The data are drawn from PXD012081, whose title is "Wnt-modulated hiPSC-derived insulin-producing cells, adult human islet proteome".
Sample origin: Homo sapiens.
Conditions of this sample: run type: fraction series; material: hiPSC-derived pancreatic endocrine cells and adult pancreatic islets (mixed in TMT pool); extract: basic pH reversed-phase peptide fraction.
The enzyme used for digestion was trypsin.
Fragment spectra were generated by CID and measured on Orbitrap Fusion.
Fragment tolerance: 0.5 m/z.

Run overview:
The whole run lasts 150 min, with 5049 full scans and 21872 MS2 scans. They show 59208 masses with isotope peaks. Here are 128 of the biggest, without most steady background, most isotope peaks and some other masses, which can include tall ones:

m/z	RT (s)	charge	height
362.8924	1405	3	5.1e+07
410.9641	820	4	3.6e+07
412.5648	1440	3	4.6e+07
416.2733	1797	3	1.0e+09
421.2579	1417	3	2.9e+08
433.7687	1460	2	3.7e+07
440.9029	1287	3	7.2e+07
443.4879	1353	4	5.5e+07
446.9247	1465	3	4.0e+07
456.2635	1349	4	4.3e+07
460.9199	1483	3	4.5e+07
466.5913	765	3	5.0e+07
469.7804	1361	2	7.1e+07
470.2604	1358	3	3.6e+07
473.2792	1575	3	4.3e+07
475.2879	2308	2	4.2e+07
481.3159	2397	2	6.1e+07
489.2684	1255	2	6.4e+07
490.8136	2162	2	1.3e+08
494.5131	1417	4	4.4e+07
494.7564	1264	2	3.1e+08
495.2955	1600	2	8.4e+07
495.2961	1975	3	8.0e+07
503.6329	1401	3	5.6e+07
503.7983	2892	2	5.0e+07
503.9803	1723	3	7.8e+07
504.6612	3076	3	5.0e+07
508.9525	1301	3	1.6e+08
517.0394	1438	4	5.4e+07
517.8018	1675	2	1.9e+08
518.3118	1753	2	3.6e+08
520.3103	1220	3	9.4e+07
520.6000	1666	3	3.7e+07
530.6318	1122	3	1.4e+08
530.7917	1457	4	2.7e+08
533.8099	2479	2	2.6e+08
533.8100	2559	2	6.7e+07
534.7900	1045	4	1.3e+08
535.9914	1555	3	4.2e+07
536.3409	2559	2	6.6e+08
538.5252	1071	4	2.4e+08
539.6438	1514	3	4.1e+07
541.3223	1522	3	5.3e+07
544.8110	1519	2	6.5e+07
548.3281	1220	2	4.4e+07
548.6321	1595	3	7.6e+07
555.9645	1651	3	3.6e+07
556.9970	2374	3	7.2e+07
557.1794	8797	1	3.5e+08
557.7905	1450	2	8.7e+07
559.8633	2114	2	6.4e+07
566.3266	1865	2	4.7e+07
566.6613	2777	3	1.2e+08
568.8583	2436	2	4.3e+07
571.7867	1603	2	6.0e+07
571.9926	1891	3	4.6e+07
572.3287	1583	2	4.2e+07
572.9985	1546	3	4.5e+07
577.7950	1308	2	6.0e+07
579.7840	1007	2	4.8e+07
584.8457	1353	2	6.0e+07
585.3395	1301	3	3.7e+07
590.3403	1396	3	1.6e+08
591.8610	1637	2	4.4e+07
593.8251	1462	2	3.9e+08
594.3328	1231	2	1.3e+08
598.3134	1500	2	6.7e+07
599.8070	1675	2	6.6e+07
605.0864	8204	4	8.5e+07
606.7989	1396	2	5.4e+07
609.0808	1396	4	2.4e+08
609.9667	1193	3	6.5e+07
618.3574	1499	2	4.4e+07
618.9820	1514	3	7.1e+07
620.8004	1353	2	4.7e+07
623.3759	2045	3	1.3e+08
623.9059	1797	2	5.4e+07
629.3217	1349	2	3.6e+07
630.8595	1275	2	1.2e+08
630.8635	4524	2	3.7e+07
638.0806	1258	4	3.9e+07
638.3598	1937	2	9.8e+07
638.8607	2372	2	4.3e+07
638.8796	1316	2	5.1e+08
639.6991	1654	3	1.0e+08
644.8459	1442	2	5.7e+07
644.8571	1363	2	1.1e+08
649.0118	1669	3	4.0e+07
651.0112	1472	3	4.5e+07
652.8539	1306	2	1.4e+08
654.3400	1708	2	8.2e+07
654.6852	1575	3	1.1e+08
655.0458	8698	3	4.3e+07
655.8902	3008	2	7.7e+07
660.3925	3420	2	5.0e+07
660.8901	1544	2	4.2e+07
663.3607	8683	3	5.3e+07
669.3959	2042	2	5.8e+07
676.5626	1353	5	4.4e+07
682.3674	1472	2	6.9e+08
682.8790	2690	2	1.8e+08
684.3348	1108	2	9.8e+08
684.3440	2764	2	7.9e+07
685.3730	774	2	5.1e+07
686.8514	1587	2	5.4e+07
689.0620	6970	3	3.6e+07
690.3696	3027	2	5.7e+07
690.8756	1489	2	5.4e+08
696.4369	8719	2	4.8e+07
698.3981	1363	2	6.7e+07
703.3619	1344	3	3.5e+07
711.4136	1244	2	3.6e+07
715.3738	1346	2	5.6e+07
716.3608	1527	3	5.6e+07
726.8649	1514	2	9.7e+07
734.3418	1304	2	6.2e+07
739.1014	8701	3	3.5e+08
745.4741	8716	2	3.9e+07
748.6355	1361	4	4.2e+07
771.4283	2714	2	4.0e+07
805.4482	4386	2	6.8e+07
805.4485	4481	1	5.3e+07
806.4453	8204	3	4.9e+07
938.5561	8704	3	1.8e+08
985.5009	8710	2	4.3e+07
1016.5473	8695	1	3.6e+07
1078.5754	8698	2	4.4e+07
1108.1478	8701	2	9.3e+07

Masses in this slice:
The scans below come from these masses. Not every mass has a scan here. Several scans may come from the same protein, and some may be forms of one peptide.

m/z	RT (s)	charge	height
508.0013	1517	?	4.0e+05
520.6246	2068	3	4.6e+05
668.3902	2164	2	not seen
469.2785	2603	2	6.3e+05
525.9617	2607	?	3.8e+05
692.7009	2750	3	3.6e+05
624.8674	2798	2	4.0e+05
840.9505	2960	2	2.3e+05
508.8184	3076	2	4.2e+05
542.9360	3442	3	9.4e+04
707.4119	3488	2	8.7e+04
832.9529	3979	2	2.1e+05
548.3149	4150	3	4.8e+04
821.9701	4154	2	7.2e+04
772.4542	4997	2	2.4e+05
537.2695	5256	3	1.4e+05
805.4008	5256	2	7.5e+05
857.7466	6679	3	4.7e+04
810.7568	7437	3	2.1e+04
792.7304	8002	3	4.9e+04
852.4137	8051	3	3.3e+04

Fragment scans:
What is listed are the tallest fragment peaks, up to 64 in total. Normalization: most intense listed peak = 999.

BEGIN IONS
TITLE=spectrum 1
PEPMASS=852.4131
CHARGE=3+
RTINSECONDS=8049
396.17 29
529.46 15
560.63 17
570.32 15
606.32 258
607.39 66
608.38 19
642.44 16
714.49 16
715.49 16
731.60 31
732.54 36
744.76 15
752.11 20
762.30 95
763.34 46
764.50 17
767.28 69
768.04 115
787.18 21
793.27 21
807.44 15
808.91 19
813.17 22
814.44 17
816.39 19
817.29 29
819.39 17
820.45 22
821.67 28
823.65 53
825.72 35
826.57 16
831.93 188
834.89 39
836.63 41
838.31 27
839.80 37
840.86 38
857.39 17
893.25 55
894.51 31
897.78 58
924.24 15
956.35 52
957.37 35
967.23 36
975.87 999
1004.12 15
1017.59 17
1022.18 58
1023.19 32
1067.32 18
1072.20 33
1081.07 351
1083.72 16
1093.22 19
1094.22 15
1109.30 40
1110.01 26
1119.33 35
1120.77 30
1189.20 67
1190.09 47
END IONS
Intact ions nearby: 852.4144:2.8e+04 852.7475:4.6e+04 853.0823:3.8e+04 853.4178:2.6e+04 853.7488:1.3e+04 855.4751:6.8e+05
Peak assignments:
  975.87 b15²⁺
  1081.07 b17²⁺
  606.32 y5
  831.93 b13²⁺
  762.30 y6
  767.28 b12²⁺
  607.39 y5 M+1
  1022.18 y8
  893.25 y7
  956.35 b7
  763.34 y6 M+1
  1119.33 b8
  1023.19 y8 M+1
Top candidate: (+229.16)-IADISQVYTQNAEMRPLGC(+57.02)C(+57.02)
Match confidence: 99%
Not ruled out: none

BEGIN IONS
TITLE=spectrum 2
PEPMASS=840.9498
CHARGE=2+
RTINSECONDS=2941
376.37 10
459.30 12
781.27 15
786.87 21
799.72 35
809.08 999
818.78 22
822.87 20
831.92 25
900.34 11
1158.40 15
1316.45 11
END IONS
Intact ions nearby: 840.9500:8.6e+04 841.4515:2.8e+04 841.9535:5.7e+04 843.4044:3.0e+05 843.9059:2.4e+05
Peak assignments:
  831.92 prec-H2O²⁺
  1158.40 b8
Top candidate: (+229.16)-AYTSETYLM(+15.99)K(+229.16)
Match confidence: 90%
Not ruled out: none

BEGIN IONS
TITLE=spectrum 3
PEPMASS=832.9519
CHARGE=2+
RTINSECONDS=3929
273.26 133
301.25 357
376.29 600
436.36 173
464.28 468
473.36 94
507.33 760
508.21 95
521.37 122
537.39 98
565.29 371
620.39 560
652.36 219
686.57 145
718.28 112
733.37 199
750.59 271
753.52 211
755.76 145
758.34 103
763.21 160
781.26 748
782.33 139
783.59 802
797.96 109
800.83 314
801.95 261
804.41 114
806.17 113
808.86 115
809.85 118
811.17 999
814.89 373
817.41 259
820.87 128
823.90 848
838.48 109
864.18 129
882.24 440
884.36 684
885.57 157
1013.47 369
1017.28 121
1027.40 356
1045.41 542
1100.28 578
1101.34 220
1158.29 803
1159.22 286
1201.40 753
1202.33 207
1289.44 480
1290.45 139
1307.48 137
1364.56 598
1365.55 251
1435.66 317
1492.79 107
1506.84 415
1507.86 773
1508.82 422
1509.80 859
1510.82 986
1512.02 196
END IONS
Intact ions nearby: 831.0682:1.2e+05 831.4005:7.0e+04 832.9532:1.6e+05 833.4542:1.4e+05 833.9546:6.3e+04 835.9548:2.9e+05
Peak assignments:
  823.90 prec-H2O²⁺
  783.59 y4
  507.33 y2
  1201.40 y8
  781.26 b5
  884.36 y5
  376.29 y1
  1364.56 y9
  1100.28 y7
  620.39 y3
  1045.41 b7
  1289.44 b9
  464.28 b2
  882.24 b6
  565.29 b3
  1013.47 y6
  301.25 b1
  1027.40 b7-H2O
  1365.55 y9 M+1
  1101.34 y7 M+1
  652.36 b4
  1202.33 y8 M+1
  436.36 a2
  763.21 b5-H2O
  782.33 b5 M+1
  1290.45 b9 M+1
  273.26 a1
  537.39 a3
  508.21 y2 M+1
Top candidate: (+229.16)-AYTSETYLMK(+229.16)
Match confidence: 99%
Not ruled out: none

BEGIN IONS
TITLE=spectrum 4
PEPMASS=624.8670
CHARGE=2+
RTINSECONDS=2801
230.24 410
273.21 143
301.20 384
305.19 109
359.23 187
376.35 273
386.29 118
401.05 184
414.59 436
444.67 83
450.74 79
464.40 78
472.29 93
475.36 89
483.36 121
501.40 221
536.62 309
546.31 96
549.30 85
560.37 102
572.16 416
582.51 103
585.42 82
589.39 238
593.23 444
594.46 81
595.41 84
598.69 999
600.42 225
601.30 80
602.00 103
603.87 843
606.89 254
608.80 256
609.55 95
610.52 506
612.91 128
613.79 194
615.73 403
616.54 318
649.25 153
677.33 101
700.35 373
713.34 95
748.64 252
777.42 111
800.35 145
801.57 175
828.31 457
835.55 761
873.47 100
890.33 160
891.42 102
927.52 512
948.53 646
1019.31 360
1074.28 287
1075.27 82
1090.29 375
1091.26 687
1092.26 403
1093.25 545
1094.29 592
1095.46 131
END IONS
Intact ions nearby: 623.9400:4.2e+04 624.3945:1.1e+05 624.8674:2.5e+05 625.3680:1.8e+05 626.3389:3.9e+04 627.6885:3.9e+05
Peak assignments:
  835.55 y7
  948.53 y8
  927.52 b7
  828.31 b6
  572.16 b4
  615.73 prec-H2O²⁺
  301.20 b1
  700.35 b5
  501.40 b3
  273.21 a1
  483.36 b3-H2O
  386.29 a2
  305.19 y2-NH3
  677.33 y5
  549.30 y4
  464.40 b7²⁺
Top candidate: (+229.16)-AISAQQVFR
Match confidence: 99%
Not ruled out: none

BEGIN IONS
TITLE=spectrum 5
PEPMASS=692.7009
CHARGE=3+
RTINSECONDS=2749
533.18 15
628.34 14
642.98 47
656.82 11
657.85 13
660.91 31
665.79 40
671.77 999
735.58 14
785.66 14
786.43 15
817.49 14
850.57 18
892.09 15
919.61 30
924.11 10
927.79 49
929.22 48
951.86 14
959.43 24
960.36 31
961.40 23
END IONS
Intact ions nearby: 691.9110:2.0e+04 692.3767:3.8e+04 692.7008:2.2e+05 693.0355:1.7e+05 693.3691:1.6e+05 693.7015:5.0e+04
Peak assignments:
  671.77 y9²⁺
  642.98 b9-H2O²⁺
Top candidate: (+229.16)-M(+15.99)ETQSMYVSELK(+229.16)R
Match confidence: 90%
Not ruled out: (+229.16)-METQSM(+15.99)YVSELK(+229.16)R 5%
Too few site-determining ions to place the modification firmly.

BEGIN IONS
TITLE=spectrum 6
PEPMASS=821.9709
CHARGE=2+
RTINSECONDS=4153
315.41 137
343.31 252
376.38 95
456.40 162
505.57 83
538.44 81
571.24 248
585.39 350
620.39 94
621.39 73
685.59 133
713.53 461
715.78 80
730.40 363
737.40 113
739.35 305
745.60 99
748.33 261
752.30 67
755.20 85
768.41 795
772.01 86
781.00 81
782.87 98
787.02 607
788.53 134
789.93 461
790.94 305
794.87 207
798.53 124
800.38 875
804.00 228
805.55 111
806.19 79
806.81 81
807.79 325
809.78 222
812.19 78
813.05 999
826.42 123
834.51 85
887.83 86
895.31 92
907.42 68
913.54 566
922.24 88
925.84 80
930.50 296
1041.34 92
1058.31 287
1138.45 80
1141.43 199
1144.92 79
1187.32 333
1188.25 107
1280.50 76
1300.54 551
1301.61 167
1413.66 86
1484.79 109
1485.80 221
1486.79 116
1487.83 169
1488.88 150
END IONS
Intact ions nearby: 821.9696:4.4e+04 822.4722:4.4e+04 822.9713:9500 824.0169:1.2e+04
Peak assignments:
  813.05 prec-H2O²⁺
  913.54 b6
  1300.54 y12
  713.53 b4
  730.40 y7
  585.39 b3
  1187.32 y11
  930.50 y9
  1058.31 y10
  343.31 b1
  1301.61 y12 M+1
  456.40 b2
  315.41 a1
  798.53 a5
  826.42 b5
  1188.25 y11 M+1
  1138.45 b8
  1280.50 b10
Top candidate: (+229.16)-IIEQLSPQAATSR
Match confidence: 99%
Not ruled out: none

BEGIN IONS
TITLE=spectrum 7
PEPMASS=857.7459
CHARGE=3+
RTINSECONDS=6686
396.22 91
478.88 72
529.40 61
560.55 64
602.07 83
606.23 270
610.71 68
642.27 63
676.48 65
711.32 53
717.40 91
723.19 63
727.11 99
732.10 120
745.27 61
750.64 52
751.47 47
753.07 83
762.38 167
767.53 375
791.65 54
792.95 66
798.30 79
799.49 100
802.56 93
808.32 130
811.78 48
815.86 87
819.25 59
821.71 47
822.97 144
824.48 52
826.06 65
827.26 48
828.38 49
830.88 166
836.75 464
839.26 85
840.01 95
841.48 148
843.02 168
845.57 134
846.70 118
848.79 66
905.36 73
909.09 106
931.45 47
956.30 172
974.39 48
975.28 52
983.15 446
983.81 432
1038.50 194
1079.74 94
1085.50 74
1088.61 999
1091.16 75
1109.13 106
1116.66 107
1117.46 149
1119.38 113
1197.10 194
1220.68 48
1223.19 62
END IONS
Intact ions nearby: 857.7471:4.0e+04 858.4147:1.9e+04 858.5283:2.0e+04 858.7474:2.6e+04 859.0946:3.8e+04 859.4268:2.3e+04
Against scan 1, this peptide measures about 16.00 Da heavier. The peaks in common include scan 1's b7, b8, b12²⁺, y5 and y6. Shifted by that mass, divided by the ion's charge: that scan's b17²⁺ to 1088.61, y7 to 909.09.
Peak assignments:
  1088.61 b17²⁺
  983.15 b15²⁺
  767.53 b12²⁺
  606.23 y5
  1197.10 b19²⁺
  956.30 b7
  762.38 y6
  1117.46 b18²⁺
  822.97 b13-H2O²⁺
  808.32 y13²⁺
  732.10 b11²⁺
  1119.38 b8
  909.09 y7
  1109.13 y9
  727.11 y12²⁺
  839.26 b6-H2O
  1091.16 y9-H2O
  905.36 b14²⁺
  642.27 b4
  1223.19 y10
Top candidate: (+229.16)-IADISQVYTQNAEM(+15.99)RPLGC(+57.02)C(+57.02)
Match confidence: 99%
Not ruled out: none

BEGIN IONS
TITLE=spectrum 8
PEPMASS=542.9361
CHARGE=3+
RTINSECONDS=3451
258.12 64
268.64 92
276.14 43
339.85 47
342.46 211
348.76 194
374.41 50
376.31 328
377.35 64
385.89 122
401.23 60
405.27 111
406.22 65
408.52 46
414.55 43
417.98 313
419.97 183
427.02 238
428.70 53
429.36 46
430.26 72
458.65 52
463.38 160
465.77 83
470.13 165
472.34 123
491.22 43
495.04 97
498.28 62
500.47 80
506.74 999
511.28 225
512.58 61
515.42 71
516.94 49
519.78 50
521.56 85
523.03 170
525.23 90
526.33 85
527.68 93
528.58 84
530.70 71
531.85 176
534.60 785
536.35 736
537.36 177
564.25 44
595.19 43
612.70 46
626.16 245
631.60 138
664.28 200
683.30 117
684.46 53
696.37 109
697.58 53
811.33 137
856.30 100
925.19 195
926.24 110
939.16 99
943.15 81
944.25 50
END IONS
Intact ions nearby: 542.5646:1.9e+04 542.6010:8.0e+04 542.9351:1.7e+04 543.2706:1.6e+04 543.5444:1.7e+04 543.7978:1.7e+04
Peak assignments:
  536.35 y2
  376.31 y1
  626.16 b8²⁺
  342.46 y3²⁺
  348.76 b4²⁺
  537.36 y2 M+1
  463.38 b6-H2O²⁺
  472.34 b6²⁺
  385.89 y4²⁺
  683.30 y3
  696.37 b4
  856.30 b5
  268.64 y2²⁺
  465.77 y5²⁺
  430.26 b2-H2O
  684.46 y3 M+1
  428.70 b5²⁺
Top candidate: (+229.16)-M(+15.99)AFTC(+57.02)SFC(+57.02)K(+229.16) picked at isotope +1
Match confidence: 99%
Not ruled out: none

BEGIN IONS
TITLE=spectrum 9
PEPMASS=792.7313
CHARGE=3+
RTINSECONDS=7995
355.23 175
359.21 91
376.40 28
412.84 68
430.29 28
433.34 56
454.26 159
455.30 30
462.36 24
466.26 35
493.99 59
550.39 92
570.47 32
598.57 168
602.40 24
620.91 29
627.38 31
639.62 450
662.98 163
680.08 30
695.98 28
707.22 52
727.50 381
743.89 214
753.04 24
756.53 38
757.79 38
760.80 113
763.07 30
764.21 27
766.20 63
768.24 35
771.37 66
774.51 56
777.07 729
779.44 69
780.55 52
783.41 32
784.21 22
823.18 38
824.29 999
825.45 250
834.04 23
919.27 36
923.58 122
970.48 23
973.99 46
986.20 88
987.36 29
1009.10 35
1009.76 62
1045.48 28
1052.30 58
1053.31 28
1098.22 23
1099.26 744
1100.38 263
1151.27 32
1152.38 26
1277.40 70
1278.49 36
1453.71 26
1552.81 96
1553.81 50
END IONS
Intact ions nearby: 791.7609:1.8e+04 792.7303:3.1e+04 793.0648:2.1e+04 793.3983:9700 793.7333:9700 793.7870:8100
Peak assignments:
  824.29 y8
  1099.26 b7
  777.07 b12²⁺
  639.62 y13²⁺
  727.50 y7 or b11²⁺
  1100.38 b7 M+1
  598.57 y6
  662.98 b10²⁺
  923.58 y9
  1552.81 b12
  550.39 b7²⁺
  359.21 y3
  986.20 b6
  973.99 b16²⁺
  987.36 b6 M+1
  695.98 y14²⁺
  430.29 y4
  1453.71 b11
  462.36 y9²⁺
Top candidate: (+229.16)-DM(+15.99)ISMYLPGAEVPEPAAPSR
Match confidence: 60%
Not ruled out: (+229.16)-DMISM(+15.99)YLPGAEVPEPAAPSR 40%
Too few site-determining ions to place the modification firmly.

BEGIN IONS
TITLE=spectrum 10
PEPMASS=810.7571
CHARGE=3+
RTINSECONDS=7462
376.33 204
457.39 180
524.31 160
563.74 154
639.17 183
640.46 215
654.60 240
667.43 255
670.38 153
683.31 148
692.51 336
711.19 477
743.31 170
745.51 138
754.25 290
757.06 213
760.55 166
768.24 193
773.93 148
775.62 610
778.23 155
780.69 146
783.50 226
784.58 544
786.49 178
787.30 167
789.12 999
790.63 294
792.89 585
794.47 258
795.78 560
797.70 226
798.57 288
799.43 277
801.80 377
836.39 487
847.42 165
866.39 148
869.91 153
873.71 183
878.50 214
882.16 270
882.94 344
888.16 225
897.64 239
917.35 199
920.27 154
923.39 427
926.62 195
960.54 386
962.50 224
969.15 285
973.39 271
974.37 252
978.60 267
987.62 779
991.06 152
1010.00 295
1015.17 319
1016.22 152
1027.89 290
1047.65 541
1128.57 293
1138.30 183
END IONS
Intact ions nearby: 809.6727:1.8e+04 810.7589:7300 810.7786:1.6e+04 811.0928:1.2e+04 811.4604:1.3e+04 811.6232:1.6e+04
Peak assignments:
  789.12 b13-H2O²⁺
  792.89 y14²⁺
  1047.65 b8
  836.39 y7
  711.19 b11²⁺
  923.39 y8
  960.54 b7
  692.51 y12²⁺
  1128.57 b19²⁺
  654.60 b10²⁺
  847.42 b6
  745.51 b12-H2O²⁺
Top candidate: (+229.16)-M(+15.99)LAQSALSPYLSSPVSSYQR
Match confidence: 90%
Not ruled out: none

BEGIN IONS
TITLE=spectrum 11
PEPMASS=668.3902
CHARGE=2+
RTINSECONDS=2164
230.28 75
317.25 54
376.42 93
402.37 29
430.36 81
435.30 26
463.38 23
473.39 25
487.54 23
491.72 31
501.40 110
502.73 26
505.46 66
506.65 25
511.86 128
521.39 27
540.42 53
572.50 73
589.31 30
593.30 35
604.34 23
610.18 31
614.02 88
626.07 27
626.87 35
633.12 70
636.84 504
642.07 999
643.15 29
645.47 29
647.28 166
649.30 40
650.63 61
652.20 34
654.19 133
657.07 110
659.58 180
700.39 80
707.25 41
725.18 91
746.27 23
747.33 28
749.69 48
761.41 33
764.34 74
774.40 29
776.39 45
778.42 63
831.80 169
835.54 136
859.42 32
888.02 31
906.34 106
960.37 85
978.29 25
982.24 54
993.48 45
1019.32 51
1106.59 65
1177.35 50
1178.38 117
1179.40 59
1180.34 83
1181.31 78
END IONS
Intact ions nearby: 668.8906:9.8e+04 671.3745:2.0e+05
Peak assignments:
  636.84 y3
  659.58 prec-H2O²⁺
  835.54 y5
  501.40 b3
  906.34 y6
  376.42 y1
  960.37 b7
  430.36 b2
  700.39 b5
  572.50 b4
  505.46 y2
  317.25 b1
  402.37 a2
  473.39 a3
  506.65 y2 M+1
Top candidate: (+229.16)-SLAAQMEK(+229.16)
Match confidence: 99%
Not ruled out: none

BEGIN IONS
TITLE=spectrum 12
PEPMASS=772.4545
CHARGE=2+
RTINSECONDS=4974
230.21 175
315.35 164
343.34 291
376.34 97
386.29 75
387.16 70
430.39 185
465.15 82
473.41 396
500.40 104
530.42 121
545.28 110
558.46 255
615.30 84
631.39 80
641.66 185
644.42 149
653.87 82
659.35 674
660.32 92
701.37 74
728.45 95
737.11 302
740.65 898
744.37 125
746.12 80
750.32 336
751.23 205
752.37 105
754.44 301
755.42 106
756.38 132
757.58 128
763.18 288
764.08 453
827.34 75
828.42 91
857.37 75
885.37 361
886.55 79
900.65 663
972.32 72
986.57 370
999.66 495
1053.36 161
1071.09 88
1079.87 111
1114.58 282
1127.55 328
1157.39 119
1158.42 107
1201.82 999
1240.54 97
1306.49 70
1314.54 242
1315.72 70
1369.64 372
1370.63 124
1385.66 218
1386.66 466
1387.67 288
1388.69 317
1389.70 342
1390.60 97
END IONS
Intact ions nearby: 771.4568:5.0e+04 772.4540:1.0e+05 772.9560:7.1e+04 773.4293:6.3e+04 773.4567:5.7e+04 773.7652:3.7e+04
Peak assignments:
  1201.82 y10
  659.35 b4
  900.65 b6
  999.66 b7
  1369.64 b10
  986.57 y8
  885.37 y7
  1127.55 b8
  754.44 b5-H2O
  343.34 b1
  1114.58 y9
  558.46 b3
  430.39 b2
  315.35 a1
  644.42 y5
  1370.63 b10 M+1
  530.42 a3
  545.28 y4
  755.42 b5-H2O M+1
  1240.54 b9
  660.32 b4 M+1
  631.39 a4
  886.55 y7 M+1
Top candidate: (+229.16)-LSQTLQVQLER
Match confidence: 99%
Not ruled out: none

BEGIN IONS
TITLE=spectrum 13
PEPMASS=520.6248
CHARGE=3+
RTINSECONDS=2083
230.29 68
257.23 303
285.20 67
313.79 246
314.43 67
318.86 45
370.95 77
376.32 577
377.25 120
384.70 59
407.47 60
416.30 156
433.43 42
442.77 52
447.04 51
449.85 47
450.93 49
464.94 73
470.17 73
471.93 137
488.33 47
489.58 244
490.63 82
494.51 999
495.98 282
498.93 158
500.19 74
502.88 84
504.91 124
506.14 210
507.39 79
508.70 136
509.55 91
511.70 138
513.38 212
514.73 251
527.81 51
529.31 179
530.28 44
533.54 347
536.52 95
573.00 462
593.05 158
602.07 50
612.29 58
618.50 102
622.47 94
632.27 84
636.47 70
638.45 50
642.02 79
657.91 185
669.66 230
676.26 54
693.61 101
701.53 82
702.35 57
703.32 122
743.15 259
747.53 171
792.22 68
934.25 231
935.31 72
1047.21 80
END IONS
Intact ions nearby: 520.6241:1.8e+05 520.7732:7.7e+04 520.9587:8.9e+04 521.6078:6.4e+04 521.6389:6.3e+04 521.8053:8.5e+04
Peak assignments:
  376.32 y1
  257.23 y2²⁺
  514.73 prec-H2O³⁺
  313.79 y3²⁺
  513.38 y2
  593.05 b8²⁺
  377.25 y1 M+1
Top candidate: (+229.16)-NWSTTDIHK(+229.16)
Match confidence: 80%
Not ruled out: another sequence or form 20%

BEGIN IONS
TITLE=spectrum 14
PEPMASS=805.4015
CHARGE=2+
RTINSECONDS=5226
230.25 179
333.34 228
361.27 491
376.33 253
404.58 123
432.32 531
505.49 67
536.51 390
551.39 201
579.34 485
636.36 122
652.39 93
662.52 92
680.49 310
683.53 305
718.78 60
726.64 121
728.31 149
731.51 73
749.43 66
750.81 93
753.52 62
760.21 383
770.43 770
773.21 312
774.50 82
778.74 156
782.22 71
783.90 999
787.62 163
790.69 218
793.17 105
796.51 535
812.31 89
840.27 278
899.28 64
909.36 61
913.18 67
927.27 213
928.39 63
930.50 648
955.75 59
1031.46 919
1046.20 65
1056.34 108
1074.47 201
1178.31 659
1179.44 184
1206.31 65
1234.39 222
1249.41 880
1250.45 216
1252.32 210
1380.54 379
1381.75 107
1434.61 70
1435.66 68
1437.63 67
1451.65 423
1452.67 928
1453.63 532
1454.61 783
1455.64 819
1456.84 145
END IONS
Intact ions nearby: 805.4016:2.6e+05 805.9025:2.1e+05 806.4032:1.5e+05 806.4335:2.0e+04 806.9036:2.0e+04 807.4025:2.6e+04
Peak assignments:
  1031.46 y6
  1249.41 y8
  770.43 y4
  1178.31 y7
  930.50 y5
  796.51 prec-H2O²⁺
  432.32 b2
  361.27 b1
  579.34 b3
  536.51 y2
  680.49 b4
  683.53 y3
  840.27 b5
  376.33 y1
  333.34 a1
  1234.39 b8
  1250.45 y8 M+1
  927.27 b6
  1074.47 b7
  551.39 a3
  1179.44 y7 M+1
  1056.34 b7-H2O
  652.39 a4
  662.52 b4-H2O
  928.39 b6 M+1
  753.52 y4-NH3
  909.36 b6-H2O
Top candidate: (+229.16)-MAFTC(+57.02)SFC(+57.02)K(+229.16)
Match confidence: 99%
Not ruled out: none

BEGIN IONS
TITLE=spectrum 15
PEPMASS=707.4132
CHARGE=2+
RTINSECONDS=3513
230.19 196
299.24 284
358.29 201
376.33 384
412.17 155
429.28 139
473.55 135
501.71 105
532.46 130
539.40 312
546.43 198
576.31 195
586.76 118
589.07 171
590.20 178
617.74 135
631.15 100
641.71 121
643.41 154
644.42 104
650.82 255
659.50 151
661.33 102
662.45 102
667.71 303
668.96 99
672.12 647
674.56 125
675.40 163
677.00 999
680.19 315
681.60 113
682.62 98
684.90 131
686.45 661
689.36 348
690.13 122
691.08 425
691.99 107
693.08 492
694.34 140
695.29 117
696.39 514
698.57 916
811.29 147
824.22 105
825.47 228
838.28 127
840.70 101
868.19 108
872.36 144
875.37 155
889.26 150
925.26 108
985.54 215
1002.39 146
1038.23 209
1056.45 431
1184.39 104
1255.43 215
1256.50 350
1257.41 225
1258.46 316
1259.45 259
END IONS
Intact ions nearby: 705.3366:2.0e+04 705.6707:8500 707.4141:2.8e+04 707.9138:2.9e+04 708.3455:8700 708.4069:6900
Peak assignments:
  698.57 prec-H2O²⁺
  1056.45 y7
  376.33 y1
  985.54 y6
  358.29 b1
  546.43 y3
  576.31 b3
  412.17 b2-NH3
  429.28 b2
Top candidate: (+229.16)-QAFEYGIK(+229.16)
Match confidence: 65%
Not ruled out: another sequence or form 35%

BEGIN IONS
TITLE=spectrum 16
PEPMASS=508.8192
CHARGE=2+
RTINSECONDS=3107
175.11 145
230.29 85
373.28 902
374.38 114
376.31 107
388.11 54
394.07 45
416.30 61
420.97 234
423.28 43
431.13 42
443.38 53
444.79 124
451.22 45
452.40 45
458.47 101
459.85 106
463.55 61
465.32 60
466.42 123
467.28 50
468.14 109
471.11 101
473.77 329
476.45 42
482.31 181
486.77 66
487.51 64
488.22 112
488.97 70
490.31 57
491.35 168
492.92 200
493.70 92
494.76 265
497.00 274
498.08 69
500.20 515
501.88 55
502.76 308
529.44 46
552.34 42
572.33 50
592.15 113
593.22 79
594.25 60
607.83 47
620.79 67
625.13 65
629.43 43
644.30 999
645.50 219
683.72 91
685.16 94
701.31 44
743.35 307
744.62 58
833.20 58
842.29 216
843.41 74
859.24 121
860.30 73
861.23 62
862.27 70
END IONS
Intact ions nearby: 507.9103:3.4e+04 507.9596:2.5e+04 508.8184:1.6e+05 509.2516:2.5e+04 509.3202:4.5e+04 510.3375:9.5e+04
Peak assignments: no assignments
Top candidate: unidentified

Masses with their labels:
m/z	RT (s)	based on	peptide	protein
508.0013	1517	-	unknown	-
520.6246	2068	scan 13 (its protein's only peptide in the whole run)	(+229.16)-NWSTTDIHK(+229.16) (uncertain)	GYG2, if the peptide is right (rests on one peptide)
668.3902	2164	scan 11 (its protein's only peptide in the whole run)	(+229.16)-SLAAQMEK(+229.16)	CWF19L2 (rests on one peptide)
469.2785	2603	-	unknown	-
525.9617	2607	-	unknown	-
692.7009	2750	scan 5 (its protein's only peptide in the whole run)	(+229.16)-M(+15.99)ETQSMYVSELK(+229.16)R (site uncertain)	TRAF6 (rests on one peptide)
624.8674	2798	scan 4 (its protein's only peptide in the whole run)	(+229.16)-AISAQQVFR	EPC2 (rests on one peptide)
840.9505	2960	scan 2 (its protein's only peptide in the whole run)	(+229.16)-AYTSETYLM(+15.99)K(+229.16)	ZNF384 (or a close relative) (rests on one peptide)
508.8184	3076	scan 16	unknown	-
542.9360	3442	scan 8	(+229.16)-M(+15.99)AFTC(+57.02)SFC(+57.02)K(+229.16) picked at isotope +1	ZNF326
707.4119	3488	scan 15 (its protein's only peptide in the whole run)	(+229.16)-QAFEYGIK(+229.16) (uncertain)	PCSK6, if the peptide is right (rests on one peptide)
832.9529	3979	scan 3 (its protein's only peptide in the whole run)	(+229.16)-AYTSETYLMK(+229.16)	ZNF384 (or a close relative) (rests on one peptide)
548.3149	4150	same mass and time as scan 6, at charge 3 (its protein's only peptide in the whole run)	(+229.16)-IIEQLSPQAATSR	ERCC6 (rests on one peptide)
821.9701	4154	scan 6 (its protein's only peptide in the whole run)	(+229.16)-IIEQLSPQAATSR	ERCC6 (rests on one peptide)
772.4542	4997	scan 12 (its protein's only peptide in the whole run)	(+229.16)-LSQTLQVQLER	RABEP1 (rests on one peptide)
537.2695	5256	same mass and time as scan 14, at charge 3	(+229.16)-MAFTC(+57.02)SFC(+57.02)K(+229.16)	ZNF326
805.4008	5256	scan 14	(+229.16)-MAFTC(+57.02)SFC(+57.02)K(+229.16)	ZNF326
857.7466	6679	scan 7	(+229.16)-IADISQVYTQNAEM(+15.99)RPLGC(+57.02)C(+57.02)	PSMA6
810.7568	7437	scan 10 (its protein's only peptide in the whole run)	(+229.16)-M(+15.99)LAQSALSPYLSSPVSSYQR	RBMS2 (rests on one peptide)
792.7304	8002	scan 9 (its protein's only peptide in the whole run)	(+229.16)-DM(+15.99)ISMYLPGAEVPEPAAPSR (site uncertain)	SOX2 (rests on one peptide)
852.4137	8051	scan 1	(+229.16)-IADISQVYTQNAEMRPLGC(+57.02)C(+57.02)	PSMA6